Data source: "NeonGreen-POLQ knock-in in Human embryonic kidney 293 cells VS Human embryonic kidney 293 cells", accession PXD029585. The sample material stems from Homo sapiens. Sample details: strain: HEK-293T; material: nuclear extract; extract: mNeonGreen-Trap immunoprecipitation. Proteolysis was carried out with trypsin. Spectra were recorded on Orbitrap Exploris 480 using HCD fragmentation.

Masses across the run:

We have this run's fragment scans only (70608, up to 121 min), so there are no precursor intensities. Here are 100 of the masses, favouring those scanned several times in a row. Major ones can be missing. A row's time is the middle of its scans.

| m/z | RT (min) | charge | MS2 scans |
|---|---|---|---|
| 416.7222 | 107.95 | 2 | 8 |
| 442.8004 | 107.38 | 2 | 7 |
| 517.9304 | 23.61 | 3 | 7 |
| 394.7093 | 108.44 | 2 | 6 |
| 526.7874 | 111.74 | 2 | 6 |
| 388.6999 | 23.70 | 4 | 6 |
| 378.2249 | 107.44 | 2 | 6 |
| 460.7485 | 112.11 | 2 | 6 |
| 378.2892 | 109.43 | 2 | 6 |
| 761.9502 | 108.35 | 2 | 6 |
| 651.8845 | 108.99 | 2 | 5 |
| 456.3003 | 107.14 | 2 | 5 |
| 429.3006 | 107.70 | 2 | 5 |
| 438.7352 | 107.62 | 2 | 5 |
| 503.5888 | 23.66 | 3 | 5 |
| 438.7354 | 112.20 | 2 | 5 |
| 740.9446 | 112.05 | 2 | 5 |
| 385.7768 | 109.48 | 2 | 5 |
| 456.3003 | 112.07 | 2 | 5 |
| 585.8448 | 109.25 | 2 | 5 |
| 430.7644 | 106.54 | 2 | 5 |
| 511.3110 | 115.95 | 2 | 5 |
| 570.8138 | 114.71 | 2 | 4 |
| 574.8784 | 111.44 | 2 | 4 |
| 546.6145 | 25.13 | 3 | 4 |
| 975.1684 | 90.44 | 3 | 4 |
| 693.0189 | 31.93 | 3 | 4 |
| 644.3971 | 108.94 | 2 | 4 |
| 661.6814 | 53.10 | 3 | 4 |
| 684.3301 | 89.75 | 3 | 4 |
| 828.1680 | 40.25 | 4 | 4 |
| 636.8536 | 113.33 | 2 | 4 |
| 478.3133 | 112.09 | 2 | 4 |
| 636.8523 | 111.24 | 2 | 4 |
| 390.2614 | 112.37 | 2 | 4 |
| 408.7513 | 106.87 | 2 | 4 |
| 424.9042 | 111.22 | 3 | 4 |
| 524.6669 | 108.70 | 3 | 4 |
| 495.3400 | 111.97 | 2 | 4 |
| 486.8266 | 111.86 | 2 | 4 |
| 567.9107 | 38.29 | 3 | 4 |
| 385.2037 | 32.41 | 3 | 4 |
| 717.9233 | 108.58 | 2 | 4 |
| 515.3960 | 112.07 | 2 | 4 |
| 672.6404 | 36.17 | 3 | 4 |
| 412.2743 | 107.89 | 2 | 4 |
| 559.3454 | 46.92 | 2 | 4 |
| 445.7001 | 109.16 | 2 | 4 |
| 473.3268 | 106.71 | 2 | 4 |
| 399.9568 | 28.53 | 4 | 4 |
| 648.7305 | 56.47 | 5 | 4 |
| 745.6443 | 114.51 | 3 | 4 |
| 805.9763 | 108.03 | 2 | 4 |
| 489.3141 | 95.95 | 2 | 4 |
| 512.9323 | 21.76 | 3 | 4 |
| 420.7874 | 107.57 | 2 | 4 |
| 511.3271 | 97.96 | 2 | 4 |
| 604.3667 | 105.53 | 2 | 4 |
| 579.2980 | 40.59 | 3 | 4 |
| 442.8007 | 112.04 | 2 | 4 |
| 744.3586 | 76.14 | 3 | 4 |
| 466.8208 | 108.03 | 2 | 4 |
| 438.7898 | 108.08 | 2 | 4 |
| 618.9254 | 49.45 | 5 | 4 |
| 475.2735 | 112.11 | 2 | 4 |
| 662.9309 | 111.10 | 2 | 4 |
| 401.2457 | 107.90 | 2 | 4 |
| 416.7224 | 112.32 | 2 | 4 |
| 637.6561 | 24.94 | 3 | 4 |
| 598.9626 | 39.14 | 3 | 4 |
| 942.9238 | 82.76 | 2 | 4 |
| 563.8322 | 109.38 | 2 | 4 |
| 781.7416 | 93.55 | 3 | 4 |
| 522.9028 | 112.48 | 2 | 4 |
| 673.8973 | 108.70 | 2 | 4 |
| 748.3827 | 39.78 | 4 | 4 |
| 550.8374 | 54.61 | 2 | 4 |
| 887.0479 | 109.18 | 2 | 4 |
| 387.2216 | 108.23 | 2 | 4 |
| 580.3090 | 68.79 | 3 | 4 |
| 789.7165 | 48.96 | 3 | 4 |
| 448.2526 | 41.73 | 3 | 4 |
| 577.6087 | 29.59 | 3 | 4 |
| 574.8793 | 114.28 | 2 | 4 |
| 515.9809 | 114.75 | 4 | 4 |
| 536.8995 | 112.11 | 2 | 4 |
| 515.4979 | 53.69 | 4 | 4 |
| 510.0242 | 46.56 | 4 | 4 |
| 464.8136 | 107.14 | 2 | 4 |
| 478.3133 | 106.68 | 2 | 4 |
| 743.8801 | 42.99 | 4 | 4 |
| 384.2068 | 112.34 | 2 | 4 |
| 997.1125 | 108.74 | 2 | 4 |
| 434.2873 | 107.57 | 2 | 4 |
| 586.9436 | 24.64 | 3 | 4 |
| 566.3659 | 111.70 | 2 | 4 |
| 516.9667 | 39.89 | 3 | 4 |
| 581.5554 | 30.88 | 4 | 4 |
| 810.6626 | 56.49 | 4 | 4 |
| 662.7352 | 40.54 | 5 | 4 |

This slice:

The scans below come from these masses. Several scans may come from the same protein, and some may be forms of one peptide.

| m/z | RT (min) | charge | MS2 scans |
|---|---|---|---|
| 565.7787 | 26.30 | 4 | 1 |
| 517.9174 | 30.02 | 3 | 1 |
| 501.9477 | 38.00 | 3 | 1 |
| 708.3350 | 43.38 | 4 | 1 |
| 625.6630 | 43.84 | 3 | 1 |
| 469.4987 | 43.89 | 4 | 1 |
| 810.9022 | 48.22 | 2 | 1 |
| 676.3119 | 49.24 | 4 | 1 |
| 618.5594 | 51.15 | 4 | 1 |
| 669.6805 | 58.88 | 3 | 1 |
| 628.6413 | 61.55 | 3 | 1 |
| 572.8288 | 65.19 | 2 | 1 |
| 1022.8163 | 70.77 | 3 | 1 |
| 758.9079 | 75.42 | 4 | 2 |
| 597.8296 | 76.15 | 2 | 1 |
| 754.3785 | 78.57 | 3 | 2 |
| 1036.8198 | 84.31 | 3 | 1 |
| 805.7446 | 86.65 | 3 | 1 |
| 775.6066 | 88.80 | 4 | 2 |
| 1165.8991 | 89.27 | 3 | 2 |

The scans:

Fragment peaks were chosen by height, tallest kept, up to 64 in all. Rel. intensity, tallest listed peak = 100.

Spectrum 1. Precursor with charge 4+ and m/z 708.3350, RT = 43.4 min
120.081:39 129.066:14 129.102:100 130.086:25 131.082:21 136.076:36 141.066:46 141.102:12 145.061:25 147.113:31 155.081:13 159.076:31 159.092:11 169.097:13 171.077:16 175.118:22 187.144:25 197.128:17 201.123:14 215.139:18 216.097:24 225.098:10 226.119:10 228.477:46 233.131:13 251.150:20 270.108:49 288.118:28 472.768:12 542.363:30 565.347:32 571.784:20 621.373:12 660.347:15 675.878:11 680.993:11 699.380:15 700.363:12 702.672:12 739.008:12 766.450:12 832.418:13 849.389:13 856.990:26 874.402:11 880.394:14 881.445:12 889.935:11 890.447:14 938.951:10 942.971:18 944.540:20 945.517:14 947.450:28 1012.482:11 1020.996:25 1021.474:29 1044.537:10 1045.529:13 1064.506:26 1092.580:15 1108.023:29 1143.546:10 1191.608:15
Peptide: GTELSGASSFDDTNEKFYDSHPVAKK
How sure: confident
Alternative assignments: n/a
From: Zinc finger BED domain-containing protein 4 (ZBED4, O75132)
Ion assignments: 120.081 -> immonium F, 129.066 -> internal GA, 129.102 -> y1-H2O, 130.086 -> y1-NH3, 131.082 -> a2, 136.076 -> immonium Y, 141.066 -> b2-H2O, 145.061 -> internal SG, 147.113 -> y1, 159.076 -> b2, 197.128 -> internal PV, 201.123 -> internal LS, 216.097 -> internal TN, 225.098 -> internal SH, 270.108 -> b3-H2O, 288.118 -> b3, 542.363 -> y5, 660.347 -> y11 2+, 680.993 -> y17 3+, 739.008 -> y19 3+, 766.450 -> y7, 832.418 -> y14 2+, 889.935 -> y15 2+, 938.951 -> y16-NH3 2+, 947.450 -> y16 2+, 1012.482 -> y17-NH3 2+, 1020.996 -> y17 2+, 1044.537 -> y9, 1064.506 -> y18 2+, 1108.023 -> y19 2+, 1143.546 -> y20 2+, 1191.608 -> y10

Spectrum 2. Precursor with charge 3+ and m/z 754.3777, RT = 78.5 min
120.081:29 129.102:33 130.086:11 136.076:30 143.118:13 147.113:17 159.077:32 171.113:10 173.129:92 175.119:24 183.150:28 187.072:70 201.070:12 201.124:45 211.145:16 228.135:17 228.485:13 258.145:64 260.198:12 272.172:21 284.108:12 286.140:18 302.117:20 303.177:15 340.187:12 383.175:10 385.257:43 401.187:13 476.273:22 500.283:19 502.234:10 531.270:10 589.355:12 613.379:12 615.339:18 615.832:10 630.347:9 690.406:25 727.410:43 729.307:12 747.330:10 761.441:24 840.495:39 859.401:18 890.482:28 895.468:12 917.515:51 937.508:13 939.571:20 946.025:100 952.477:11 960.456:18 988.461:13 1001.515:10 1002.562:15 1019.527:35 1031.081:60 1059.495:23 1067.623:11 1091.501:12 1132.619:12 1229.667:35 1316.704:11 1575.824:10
Peptide: GEVPCTVTSASPLEEATLSELK
How sure: confident
Alternative assignments: n/a
From: ATP synthase peripheral stalk subunit OSCP, mitochondrial (ATP5PO, P48047)
Ion assignments: 129.102 -> y1-H2O, 130.086 -> y1-NH3, 147.113 -> y1, 159.077 -> a2, 187.072 -> b2, 258.145 -> a3, 260.198 -> y2, 284.108 -> internal PCT-H2O, 286.140 -> b3, 302.117 -> internal PCT, 340.187 -> internal PLE, 401.187 -> internal VPCT, 476.273 -> y4, 502.234 -> internal PCTVT, 589.355 -> y5, 615.339 -> y11 2+, 690.406 -> y6, 761.441 -> y7, 890.482 -> y8, 1001.515 -> y9-H2O, 1019.527 -> y9, 1132.619 -> y10, 1229.667 -> y11, 1316.704 -> y12, 1575.824 -> y15
Probably mixed in: SLGLGPGERVEVQVLNIDIPR (3+), giving 175.119 -> y1, 201.124 -> b2, 272.172 -> y2, 385.257 -> y3, 500.283 -> y4, 727.410 -> y6, 840.495 -> y7, 939.571 -> y8, 1067.623 -> y9

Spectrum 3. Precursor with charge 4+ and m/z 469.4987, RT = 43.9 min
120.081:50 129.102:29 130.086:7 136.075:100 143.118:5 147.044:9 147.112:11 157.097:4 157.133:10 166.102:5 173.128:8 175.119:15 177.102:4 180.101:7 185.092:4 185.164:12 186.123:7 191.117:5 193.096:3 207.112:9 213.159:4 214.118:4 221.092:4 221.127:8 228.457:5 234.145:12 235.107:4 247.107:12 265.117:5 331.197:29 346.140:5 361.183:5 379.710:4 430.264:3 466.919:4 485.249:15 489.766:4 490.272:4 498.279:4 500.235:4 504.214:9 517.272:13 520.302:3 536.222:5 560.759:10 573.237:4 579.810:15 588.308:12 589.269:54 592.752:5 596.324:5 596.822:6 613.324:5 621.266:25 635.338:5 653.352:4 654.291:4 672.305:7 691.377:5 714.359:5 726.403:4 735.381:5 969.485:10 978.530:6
Peptide: EYALPQHHLIQDVPSK
How sure: probable
Alternative assignments: n/a
From: Zinc finger BED domain-containing protein 4 (ZBED4, O75132)
Ion assignments: 129.102 -> y1-H2O, 130.086 -> y1-NH3, 136.075 -> immonium Y, 147.112 -> y1, 157.097 -> y3-H2O 2+, 166.102 -> y3 2+, 234.145 -> y2, 265.117 -> a2, 331.197 -> y3, 346.140 -> b3-H2O, 430.264 -> y4, 466.919 -> y12 3+, 500.235 -> internal PQHH, 714.359 -> b12-H2O 2+, 726.403 -> internal PQHHLI

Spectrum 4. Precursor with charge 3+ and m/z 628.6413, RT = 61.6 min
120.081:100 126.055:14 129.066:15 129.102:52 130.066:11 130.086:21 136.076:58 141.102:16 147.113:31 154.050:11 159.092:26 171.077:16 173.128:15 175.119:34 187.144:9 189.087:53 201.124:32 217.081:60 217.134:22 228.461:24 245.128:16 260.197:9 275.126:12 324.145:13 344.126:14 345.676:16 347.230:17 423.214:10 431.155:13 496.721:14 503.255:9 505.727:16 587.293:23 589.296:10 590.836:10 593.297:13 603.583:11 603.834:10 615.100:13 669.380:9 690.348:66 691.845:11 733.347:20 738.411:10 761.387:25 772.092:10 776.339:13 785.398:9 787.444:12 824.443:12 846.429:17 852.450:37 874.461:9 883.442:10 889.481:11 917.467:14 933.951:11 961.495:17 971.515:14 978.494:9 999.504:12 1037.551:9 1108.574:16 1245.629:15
Peptide: SEVWHHFSLAPMDSLK
How sure: confident
Alternative assignments: n/a
From: Zinc finger BED domain-containing protein 4 (ZBED4, O75132)
Ion assignments: 120.081 -> immonium F, 129.102 -> y1-H2O, 130.086 -> y1-NH3, 147.113 -> y1, 159.092 -> immonium W, 173.128 -> internal SL-CO, 189.087 -> a2, 201.124 -> internal SL, 217.081 -> b2, 260.197 -> y2, 275.126 -> internal HH, 324.145 -> internal WH, 344.126 -> internal PMD, 345.676 -> y6 2+, 347.230 -> y3, 423.214 -> internal VWH, 496.721 -> b8-H2O 2+, 505.727 -> b8 2+, 593.297 -> y5, 690.348 -> y6, 691.845 -> y12 2+, 761.387 -> y7, 776.339 -> b6, 874.461 -> y8, 961.495 -> y9, 1108.574 -> y10, 1245.629 -> y11

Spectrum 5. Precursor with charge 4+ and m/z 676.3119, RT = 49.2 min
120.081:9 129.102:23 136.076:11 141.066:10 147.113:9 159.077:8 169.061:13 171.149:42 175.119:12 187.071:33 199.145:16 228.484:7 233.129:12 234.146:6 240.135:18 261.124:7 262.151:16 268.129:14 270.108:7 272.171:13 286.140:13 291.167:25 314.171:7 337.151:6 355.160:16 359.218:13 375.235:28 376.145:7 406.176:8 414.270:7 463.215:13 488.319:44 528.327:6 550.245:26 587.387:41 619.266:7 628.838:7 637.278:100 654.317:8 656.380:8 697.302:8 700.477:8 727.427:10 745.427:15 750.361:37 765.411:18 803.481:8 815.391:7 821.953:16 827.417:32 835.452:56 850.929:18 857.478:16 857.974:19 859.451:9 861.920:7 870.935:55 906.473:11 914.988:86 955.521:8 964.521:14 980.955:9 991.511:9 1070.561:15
Relative to scan 1, this peptide measures about 128.09 Da lighter. The peaks in common include scan 1's b2 and y1. Moved by the same mass: that scan's y5 to 414.270 (y4 here).
Peptide: GTELSGASSFDDTNEKFYDSHPVAK
How sure: possible
Alternative assignments: n/a
From: Zinc finger BED domain-containing protein 4 (ZBED4, O75132), if the peptide is right
Ion assignments: 120.081 -> immonium F, 129.102 -> y1-H2O, 136.076 -> immonium Y, 141.066 -> b2-H2O, 147.113 -> y1, 159.077 -> b2, 270.108 -> b3-H2O, 414.270 -> y4
Probably mixed in: KKPDYLPYAEDESVDDLAQQKPR (4+), giving 175.119 -> y1, 272.171 -> y2, 528.327 -> y4, 656.380 -> y5, 745.427 -> b6, 1070.561 -> y9

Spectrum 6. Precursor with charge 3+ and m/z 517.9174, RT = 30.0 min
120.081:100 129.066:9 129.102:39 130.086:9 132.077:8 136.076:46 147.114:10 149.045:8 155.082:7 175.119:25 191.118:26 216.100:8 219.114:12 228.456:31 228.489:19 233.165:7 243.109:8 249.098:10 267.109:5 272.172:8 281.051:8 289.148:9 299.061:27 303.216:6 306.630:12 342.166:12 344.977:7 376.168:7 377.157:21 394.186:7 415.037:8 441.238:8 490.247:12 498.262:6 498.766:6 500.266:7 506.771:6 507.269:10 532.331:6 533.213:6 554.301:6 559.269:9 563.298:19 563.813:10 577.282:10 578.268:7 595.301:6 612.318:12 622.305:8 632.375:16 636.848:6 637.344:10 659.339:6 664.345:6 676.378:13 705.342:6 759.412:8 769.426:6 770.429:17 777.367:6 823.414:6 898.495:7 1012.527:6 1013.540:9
Peptide: EHHEPVM(ox)IYQPR
How sure: confident
Alternative assignments: n/a
From: Death-associated protein kinase 1 (DAPK1, P53355)
Ion assignments: 136.076 -> immonium Y, 175.119 -> y1, 249.098 -> b2-H2O, 267.109 -> b2, 272.172 -> y2, 306.630 -> b5-H2O 2+, 533.213 -> b4, 563.298 -> y4, 676.378 -> y5, 759.412 -> y6-CH4SO, 823.414 -> y6

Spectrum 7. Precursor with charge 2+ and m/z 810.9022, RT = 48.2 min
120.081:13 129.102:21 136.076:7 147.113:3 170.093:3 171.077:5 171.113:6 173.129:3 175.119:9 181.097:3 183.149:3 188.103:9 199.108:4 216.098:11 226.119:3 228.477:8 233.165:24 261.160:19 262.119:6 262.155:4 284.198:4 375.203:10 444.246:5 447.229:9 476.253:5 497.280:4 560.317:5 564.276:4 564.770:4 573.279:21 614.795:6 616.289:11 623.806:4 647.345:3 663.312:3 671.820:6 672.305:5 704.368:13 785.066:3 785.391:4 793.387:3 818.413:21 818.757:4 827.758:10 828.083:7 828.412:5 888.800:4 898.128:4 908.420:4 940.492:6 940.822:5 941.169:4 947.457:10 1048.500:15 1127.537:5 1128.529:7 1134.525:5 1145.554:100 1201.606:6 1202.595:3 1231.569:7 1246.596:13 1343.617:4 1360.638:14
Peptide: LFNTPTENGSLGQSR
How sure: confident
Alternative assignments: n/a
From: Zinc finger BED domain-containing protein 4 (ZBED4, O75132)
Ion assignments: 120.081 -> immonium F, 171.113 -> internal LG, 175.119 -> y1, 181.097 -> internal TP-H2O, 188.103 -> internal NT-CO, 199.108 -> internal TP, 216.098 -> internal NT, 233.165 -> a2, 261.160 -> b2, 262.119 -> internal FN, 262.155 -> y2, 375.203 -> b3, 447.229 -> y4, 476.253 -> b4, 560.317 -> y5, 564.276 -> y11-H2O 2+, 564.770 -> y11-NH3 2+, 573.279 -> y11 2+, 614.795 -> y12-H2O 2+, 623.806 -> y12 2+, 647.345 -> y6, 671.820 -> y13-H2O 2+, 672.305 -> y13-NH3 2+, 704.368 -> y7, 785.391 -> b7-H2O, 818.413 -> y8, 947.457 -> y9, 1048.500 -> y10, 1127.537 -> y11-H2O, 1128.529 -> y11-NH3, 1145.554 -> y11, 1246.596 -> y12, 1343.617 -> y13-NH3, 1360.638 -> y13

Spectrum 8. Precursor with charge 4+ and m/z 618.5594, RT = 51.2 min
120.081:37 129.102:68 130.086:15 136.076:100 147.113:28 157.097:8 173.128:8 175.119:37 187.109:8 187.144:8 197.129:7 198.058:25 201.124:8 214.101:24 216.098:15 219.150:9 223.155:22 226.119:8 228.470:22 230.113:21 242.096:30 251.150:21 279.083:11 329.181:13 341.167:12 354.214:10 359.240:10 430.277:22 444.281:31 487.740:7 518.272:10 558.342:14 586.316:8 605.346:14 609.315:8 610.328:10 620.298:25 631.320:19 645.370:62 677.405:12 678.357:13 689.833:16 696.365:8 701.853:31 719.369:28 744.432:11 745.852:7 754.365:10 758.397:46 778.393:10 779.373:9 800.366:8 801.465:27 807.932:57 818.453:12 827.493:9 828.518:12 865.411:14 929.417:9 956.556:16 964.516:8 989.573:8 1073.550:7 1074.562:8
Peptide: HIIENAKQDVDDEYGVSQALAR
How sure: confident
Alternative assignments: n/a
From: SWI/SNF-related matrix-associated actin-dependent regulator of chromatin subfamily A member 4 (SMARCA4, P51532)
Ion assignments: 136.076 -> immonium Y, 175.119 -> y1, 223.155 -> a2, 251.150 -> b2, 359.240 -> y3, 430.277 -> y4, 558.342 -> y5, 645.370 -> y6, 678.357 -> b6, 689.833 -> b12 2+, 744.432 -> y7, 745.852 -> b13-NH3 2+, 754.365 -> b13 2+, 801.465 -> y8, 964.516 -> y9

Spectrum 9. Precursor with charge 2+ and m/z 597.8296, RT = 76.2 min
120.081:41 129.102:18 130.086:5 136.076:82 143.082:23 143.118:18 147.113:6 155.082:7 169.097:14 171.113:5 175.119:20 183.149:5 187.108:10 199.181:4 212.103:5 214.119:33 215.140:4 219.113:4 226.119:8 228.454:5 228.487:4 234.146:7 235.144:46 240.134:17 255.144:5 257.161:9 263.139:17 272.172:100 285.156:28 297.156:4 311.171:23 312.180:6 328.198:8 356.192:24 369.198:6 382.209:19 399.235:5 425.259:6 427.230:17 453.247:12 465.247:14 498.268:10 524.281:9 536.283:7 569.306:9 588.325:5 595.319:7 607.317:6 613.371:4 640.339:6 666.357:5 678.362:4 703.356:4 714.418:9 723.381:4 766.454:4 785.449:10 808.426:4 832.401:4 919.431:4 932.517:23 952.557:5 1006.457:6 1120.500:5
Peptide: YVFATLLDPR
How sure: confident
Alternative assignments: n/a
From: Zinc finger BED domain-containing protein 4 (ZBED4, O75132)
Ion assignments: 120.081 -> immonium F, 136.076 -> immonium Y, 175.119 -> y1, 215.140 -> internal TL, 219.113 -> internal FA, 235.144 -> a2, 255.144 -> y2-NH3, 263.139 -> b2, 272.172 -> y2, 382.209 -> a3, 613.371 -> y5, 714.418 -> y6, 785.449 -> y7, 932.517 -> y8
Probably mixed in: GLDVEDVKFVINYDYPNSSEDYIHR (5+), giving 171.113 -> b2, 312.180 -> y2, 425.259 -> y3, 588.325 -> y4, 703.356 -> y5, 919.431 -> y7, 1006.457 -> y8, 1120.500 -> y9

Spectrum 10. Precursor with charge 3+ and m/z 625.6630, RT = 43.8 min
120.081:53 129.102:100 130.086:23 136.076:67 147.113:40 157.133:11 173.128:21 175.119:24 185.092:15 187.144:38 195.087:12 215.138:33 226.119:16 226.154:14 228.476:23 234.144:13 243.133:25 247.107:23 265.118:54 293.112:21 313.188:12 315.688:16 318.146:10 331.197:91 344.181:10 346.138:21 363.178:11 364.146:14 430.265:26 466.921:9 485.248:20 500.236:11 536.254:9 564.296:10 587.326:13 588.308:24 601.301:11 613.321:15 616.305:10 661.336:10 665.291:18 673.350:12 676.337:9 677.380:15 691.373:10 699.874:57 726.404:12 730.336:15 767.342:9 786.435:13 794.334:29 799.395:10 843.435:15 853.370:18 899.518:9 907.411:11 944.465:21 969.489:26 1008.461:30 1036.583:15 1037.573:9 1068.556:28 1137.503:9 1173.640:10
Same neutral mass as scan 3, at another charge and at about the same time. Shared peaks include scan 3's y1, y2, y3 and y4.
Peptide: EYALPQHHLIQDVPSK
How sure: confident
Alternative assignments: n/a
From: Zinc finger BED domain-containing protein 4 (ZBED4, O75132)
Ion assignments: 129.102 -> y1-H2O, 130.086 -> y1-NH3, 136.076 -> immonium Y, 147.113 -> y1, 234.144 -> y2, 265.118 -> a2, 293.112 -> b2, 313.188 -> y3-H2O, 331.197 -> y3, 346.138 -> b3-H2O, 363.178 -> internal PQH, 364.146 -> b3, 430.265 -> y4, 500.236 -> internal PQHH, 587.326 -> y10 2+, 613.321 -> internal PQHHL, 673.350 -> y6, 699.874 -> y12 2+, 726.404 -> internal PQHHLI, 786.435 -> y7, 899.518 -> y8, 1036.583 -> y9, 1173.640 -> y10

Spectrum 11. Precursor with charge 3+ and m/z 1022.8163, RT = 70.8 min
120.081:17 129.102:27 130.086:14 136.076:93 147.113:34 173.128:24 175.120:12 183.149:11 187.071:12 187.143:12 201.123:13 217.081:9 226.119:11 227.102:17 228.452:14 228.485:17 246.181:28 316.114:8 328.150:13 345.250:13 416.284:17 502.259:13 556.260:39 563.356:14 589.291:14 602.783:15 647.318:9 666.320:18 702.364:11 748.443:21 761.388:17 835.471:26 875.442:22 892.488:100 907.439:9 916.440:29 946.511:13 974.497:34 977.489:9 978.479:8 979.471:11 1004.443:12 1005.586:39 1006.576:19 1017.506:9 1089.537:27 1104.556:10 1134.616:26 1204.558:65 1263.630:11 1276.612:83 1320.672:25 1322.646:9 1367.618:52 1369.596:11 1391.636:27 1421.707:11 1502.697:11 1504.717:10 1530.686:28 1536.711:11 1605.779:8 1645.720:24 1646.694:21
Peptide: TVFRQENVDDYYDTGEELGSGQFAVVK
How sure: confident
Alternative assignments: n/a
From: Death-associated protein kinase 1 (DAPK1, P53355)
Ion assignments: 120.081 -> immonium F, 129.102 -> y1-H2O, 130.086 -> y1-NH3, 136.076 -> immonium Y, 147.113 -> y1, 173.128 -> y3 2+, 187.071 -> internal GE, 201.123 -> b2, 217.081 -> internal DT, 246.181 -> y2, 316.114 -> internal GEE, 345.250 -> y3, 416.284 -> y4, 563.356 -> y5, 602.783 -> b10 2+, 702.364 -> y14-H2O 2+, 748.443 -> y7, 761.388 -> b6, 835.471 -> y8, 875.442 -> b7, 892.488 -> y9, 946.511 -> a8, 974.497 -> b8, 1005.586 -> y10, 1089.537 -> b9, 1134.616 -> y11, 1204.558 -> b10, 1320.672 -> y13, 1367.618 -> b11, 1421.707 -> y14, 1502.697 -> a12, 1530.686 -> b12, 1645.720 -> b13
Probably mixed in: TLPETLDPAEYNISPETR (2+), giving 175.120 -> y1, 502.259 -> y4, 589.291 -> y5, 1276.612 -> y11, 1391.636 -> y12, 1605.779 -> y14

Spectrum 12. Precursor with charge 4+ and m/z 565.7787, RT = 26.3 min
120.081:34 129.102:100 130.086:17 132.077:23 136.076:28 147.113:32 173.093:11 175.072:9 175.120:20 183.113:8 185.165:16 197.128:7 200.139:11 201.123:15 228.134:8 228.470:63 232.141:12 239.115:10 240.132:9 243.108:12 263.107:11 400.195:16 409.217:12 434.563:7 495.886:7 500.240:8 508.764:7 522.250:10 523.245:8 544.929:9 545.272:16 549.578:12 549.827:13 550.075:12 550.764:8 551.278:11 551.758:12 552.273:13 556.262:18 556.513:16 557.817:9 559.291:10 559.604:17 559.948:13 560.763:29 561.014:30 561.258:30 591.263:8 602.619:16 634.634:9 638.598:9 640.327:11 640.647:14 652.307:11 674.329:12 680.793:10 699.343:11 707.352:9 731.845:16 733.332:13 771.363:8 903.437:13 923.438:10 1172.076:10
Peptide: NQVINMEKDKHSHFYNQK
How sure: probable
Alternative assignments: n/a
From: Isoform 2 of Coiled-coil domain-containing protein 112 (CCDC112, Q8NEF3-2)
Ion assignments: 120.081 -> immonium F, 129.102 -> y1-H2O, 130.086 -> y1-NH3, 136.076 -> immonium Y, 147.113 -> y1, 243.108 -> b2, 552.273 -> y4, 602.619 -> y14 3+, 652.307 -> y10 2+, 699.343 -> y5, 707.352 -> y11-H2O 2+, 903.437 -> y14 2+, 923.438 -> y7

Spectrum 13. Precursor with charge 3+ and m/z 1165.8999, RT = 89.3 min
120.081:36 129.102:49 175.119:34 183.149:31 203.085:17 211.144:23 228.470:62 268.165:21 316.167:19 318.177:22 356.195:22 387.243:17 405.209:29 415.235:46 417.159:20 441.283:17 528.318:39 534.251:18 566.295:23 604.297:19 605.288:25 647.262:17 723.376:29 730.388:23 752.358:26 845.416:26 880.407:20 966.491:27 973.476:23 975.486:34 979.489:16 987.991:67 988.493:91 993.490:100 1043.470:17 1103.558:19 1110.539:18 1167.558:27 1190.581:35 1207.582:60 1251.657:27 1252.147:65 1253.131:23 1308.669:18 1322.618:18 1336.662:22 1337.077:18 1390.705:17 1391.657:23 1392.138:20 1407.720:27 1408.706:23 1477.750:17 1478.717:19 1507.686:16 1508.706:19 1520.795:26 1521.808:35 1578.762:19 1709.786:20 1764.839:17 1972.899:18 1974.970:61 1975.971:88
Peptide: AGGLGLNLQSADTVIIFDSDWN(deam)PHQDLQAQDR
How sure: probable
Alternative assignments: n/a
From: SWI/SNF-related matrix-associated actin-dependent regulator of chromatin subfamily A member 4 (SMARCA4, P51532)
Ion assignments: 120.081 -> immonium F, 175.119 -> y1, 356.195 -> b5, 566.295 -> b7-NH3, 604.297 -> y10 2+, 730.388 -> y6, 845.416 -> y7, 973.476 -> y8, 1043.470 -> y17 2+, 1110.539 -> y9, 1207.582 -> y10, 1322.618 -> y11, 1391.657 -> y24-H2O 2+, 1392.138 -> y24-NH3 2+, 1508.706 -> y12

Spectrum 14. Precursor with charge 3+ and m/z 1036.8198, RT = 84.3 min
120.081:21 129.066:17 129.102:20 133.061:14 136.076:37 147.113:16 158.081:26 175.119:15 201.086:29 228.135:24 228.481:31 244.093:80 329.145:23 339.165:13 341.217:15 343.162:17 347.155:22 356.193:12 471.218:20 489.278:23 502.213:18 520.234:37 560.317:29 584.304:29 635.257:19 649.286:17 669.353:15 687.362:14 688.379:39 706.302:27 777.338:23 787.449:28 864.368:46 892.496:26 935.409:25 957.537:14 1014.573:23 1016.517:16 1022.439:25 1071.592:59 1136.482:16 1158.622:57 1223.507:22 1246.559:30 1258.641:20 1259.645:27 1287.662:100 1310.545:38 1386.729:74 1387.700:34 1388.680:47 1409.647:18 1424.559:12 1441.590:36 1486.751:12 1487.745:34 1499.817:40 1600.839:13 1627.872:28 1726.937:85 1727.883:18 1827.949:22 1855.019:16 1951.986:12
Compared with scan 11, the neutral mass is about 42.01 Da heavier. Recurring here: scan 11's y1 and y9. Moved by the same mass: scan 11's b8 to 1016.517, b10 to 1246.559, b11 to 1409.647.
Peptide: (ac)-TVFRQENVDDYYDTGEELGSGQFAVVK
How sure: possible
Alternative assignments: n/a
From: Death-associated protein kinase 1 (DAPK1, P53355), if the peptide is right
Ion assignments: 120.081 -> immonium F, 129.102 -> y1-H2O, 136.076 -> immonium Y, 147.113 -> y1, 892.496 -> y9, 1016.517 -> b8, 1246.559 -> b10, 1409.647 -> b11

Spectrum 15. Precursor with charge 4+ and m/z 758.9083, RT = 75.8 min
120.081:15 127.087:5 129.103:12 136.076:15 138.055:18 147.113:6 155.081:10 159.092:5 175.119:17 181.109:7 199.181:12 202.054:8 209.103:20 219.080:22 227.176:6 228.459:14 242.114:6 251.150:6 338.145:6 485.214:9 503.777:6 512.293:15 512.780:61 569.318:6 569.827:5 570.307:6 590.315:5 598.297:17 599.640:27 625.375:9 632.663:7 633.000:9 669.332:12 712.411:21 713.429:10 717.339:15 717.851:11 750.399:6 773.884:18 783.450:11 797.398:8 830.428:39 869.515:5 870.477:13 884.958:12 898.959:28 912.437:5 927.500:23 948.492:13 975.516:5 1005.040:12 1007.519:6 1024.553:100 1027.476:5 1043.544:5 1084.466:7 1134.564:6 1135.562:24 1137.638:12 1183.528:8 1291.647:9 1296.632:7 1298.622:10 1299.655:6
Peptide: IIFFLVCSTLTHVAFSGIFNKRDFTR
How sure: possible
Alternative assignments: n/a
From: Serine protease inhibitor Kazal-type 13 (SPINK13, Q1W4C9), if the peptide is right
Ion assignments: 120.081 -> immonium F, 175.119 -> y1, 199.181 -> a2, 227.176 -> b2, 590.315 -> y9-NH3 2+, 632.663 -> y16 3+, 633.000 -> y16 3+ isotope, 948.492 -> y16 2+, 975.516 -> b18 2+, 1005.040 -> y17 2+, 1024.553 -> b9, 1137.638 -> b10

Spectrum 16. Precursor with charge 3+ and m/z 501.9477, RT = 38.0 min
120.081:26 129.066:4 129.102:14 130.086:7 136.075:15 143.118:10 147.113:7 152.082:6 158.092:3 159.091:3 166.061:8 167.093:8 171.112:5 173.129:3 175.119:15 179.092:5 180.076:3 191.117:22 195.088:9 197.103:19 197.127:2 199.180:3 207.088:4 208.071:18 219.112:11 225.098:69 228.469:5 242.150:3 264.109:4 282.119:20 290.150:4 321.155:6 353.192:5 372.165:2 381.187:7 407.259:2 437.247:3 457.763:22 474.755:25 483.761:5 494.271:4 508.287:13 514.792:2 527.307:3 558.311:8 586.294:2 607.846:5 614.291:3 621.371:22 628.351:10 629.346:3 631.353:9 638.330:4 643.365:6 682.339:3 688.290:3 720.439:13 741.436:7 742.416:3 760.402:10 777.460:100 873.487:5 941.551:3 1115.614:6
Peptide: AFAVSSSLITHSRK
How sure: confident
Alternative assignments: n/a
From: Myoneurin (MYNN, Q9NPC7)
Ion assignments: 120.081 -> immonium F, 129.102 -> y1-H2O, 130.086 -> y1-NH3, 147.113 -> y1, 191.117 -> a2, 219.112 -> b2, 290.150 -> b3, 514.792 -> y9 2+, 527.307 -> y4, 558.311 -> y10 2+, 607.846 -> y11 2+, 628.351 -> y5, 643.365 -> y12 2+, 741.436 -> y6, 941.551 -> y8, 1115.614 -> y10

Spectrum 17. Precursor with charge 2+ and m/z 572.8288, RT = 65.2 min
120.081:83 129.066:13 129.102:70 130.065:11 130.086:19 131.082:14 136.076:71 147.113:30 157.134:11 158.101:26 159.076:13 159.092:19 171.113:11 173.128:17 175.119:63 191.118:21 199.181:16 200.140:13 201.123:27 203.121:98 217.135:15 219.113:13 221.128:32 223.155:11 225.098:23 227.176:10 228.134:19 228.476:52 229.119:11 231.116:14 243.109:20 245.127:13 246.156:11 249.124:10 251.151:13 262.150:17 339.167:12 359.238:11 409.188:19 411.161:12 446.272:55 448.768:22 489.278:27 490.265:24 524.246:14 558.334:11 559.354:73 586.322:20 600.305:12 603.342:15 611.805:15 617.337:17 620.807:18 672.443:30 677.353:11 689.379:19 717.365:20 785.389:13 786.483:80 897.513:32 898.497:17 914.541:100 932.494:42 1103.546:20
Peptide: MVQNLLSLAR
How sure: confident
Alternative assignments: n/a
From: Zinc finger BED domain-containing protein 4 (ZBED4, O75132)
Ion assignments: 175.119 -> y1, 203.121 -> a2, 231.116 -> b2, 246.156 -> y2, 359.238 -> y3, 446.272 -> y4, 448.768 -> y8-H2O 2+, 559.354 -> y5, 672.443 -> y6, 786.483 -> y7, 897.513 -> y8-NH3, 914.541 -> y8

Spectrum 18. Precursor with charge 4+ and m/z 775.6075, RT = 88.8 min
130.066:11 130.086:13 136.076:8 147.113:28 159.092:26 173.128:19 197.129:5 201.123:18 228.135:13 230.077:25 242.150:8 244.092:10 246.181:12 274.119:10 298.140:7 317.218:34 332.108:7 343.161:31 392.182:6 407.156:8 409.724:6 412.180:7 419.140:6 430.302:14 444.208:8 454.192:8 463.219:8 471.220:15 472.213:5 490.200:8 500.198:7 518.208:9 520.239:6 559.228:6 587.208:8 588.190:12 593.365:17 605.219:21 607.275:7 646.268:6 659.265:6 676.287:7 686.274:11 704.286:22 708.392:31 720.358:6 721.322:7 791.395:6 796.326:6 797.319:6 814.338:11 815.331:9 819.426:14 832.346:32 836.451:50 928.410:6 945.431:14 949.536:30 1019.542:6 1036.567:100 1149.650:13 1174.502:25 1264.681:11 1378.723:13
Peptide: no confident match

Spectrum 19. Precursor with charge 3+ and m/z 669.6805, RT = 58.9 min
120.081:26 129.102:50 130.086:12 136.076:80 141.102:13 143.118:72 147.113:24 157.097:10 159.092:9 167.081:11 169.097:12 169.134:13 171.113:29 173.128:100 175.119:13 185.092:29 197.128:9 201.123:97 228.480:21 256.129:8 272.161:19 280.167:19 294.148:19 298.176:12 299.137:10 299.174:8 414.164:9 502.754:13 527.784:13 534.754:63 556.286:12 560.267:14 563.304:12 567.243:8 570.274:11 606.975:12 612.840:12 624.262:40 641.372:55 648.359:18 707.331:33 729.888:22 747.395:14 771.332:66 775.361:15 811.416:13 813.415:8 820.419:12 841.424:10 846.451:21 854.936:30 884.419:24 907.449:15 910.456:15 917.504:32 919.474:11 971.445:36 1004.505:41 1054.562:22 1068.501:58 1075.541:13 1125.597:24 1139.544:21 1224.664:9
Peptide: GLQSYYAVAHAVTERVDK
How sure: confident
Alternative assignments: n/a
From: SWI/SNF-related matrix-associated actin-dependent regulator of chromatin subfamily A member 4 (SMARCA4, P51532)
Ion assignments: 129.102 -> y1-H2O, 130.086 -> y1-NH3, 136.076 -> immonium Y, 143.118 -> a2, 147.113 -> y1, 171.113 -> b2, 272.161 -> internal AVT, 299.174 -> b3, 414.164 -> internal SYY, 527.784 -> y9 2+, 563.304 -> y10 2+, 612.840 -> y11 2+, 648.359 -> y12 2+, 729.888 -> y13 2+, 747.395 -> y6, 811.416 -> y14 2+, 854.936 -> y15 2+, 910.456 -> y16-NH3 2+, 917.504 -> y8, 1054.562 -> y9, 1125.597 -> y10, 1224.664 -> y11

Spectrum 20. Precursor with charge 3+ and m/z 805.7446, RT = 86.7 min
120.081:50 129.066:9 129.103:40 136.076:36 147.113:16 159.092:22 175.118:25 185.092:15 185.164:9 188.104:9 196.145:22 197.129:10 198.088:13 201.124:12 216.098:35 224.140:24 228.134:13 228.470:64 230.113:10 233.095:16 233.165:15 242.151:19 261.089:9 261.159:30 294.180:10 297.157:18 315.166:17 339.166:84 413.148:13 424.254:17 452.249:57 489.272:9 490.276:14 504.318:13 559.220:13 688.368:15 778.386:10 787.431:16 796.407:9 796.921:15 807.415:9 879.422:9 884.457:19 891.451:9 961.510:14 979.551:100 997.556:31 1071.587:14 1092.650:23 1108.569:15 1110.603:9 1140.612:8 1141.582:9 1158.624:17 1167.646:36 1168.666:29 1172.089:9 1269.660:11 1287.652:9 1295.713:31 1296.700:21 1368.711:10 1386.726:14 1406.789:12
Peptide: EMSTQMSTLSQVIPMVHILNR
How sure: probable
Alternative assignments: n/a
From: Zinc finger BED domain-containing protein 4 (ZBED4, O75132)
Ion assignments: 175.118 -> y1, 233.095 -> a2, 261.089 -> b2, 490.276 -> y8 2+, 559.220 -> b5-H2O, 979.551 -> y8, 1092.650 -> y9, 1406.789 -> y12

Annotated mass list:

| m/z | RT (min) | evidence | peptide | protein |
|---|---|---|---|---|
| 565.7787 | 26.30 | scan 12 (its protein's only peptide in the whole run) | NQVINMEKDKHSHFYNQK | CCDC112 (rests on one peptide) |
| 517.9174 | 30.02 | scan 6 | EHHEPVM(ox)IYQPR | DAPK1 |
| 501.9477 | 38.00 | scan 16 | AFAVSSSLITHSRK | MYNN |
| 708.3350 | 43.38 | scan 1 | GTELSGASSFDDTNEKFYDSHPVAKK | ZBED4 |
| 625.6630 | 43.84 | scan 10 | EYALPQHHLIQDVPSK | ZBED4 |
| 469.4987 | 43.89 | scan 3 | EYALPQHHLIQDVPSK | ZBED4 |
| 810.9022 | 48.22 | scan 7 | LFNTPTENGSLGQSR | ZBED4 |
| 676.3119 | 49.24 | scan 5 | GTELSGASSFDDTNEKFYDSHPVAK (uncertain) | ZBED4, if the peptide is right |
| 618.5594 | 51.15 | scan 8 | HIIENAKQDVDDEYGVSQALAR | SMARCA4 |
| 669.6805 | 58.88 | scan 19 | GLQSYYAVAHAVTERVDK | SMARCA4 |
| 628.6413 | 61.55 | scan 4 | SEVWHHFSLAPMDSLK | ZBED4 |
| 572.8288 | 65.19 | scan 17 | MVQNLLSLAR | ZBED4 |
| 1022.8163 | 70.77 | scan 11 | TVFRQENVDDYYDTGEELGSGQFAVVK | DAPK1 |
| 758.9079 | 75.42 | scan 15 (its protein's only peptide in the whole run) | IIFFLVCSTLTHVAFSGIFNKRDFTR (uncertain) | SPINK13, if the peptide is right (rests on one peptide) |
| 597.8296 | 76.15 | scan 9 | YVFATLLDPR | ZBED4 |
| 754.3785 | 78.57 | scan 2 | GEVPCTVTSASPLEEATLSELK | ATP5PO |
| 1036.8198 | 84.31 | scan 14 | (ac)-TVFRQENVDDYYDTGEELGSGQFAVVK (uncertain) | DAPK1, if the peptide is right |
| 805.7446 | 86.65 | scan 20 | EMSTQMSTLSQVIPMVHILNR | ZBED4 |
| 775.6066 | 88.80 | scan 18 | unknown | - |
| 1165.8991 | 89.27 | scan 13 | AGGLGLNLQSADTVIIFDSDWN(deam)PHQDLQAQDR | SMARCA4 |

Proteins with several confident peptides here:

- Scans 1, 3, 4, 7, 9, 10, 17 and 20: 7 peptides of Zinc finger BED domain-containing protein 4 (ZBED4, O75132). These scans cover residues 459-474, 632-657, 845-854, 876-891, 946-966, 1002-1011 and 1134-1148 of its 1171 residues. Scan 5 may belong here too.
- Scans 6 and 11: 2 peptides of Death-associated protein kinase 1 (DAPK1, P53355). These scans cover residues 2-28 and 1244-1255 of its 1430 residues. Scan 14 may belong here too.
- Scans 8, 13 and 19: 3 peptides of SWI/SNF-related matrix-associated actin-dependent regulator of chromatin subfamily A member 4 (SMARCA4, P51532). These scans cover residues 705-744 and 1158-1189 of its 1647 residues.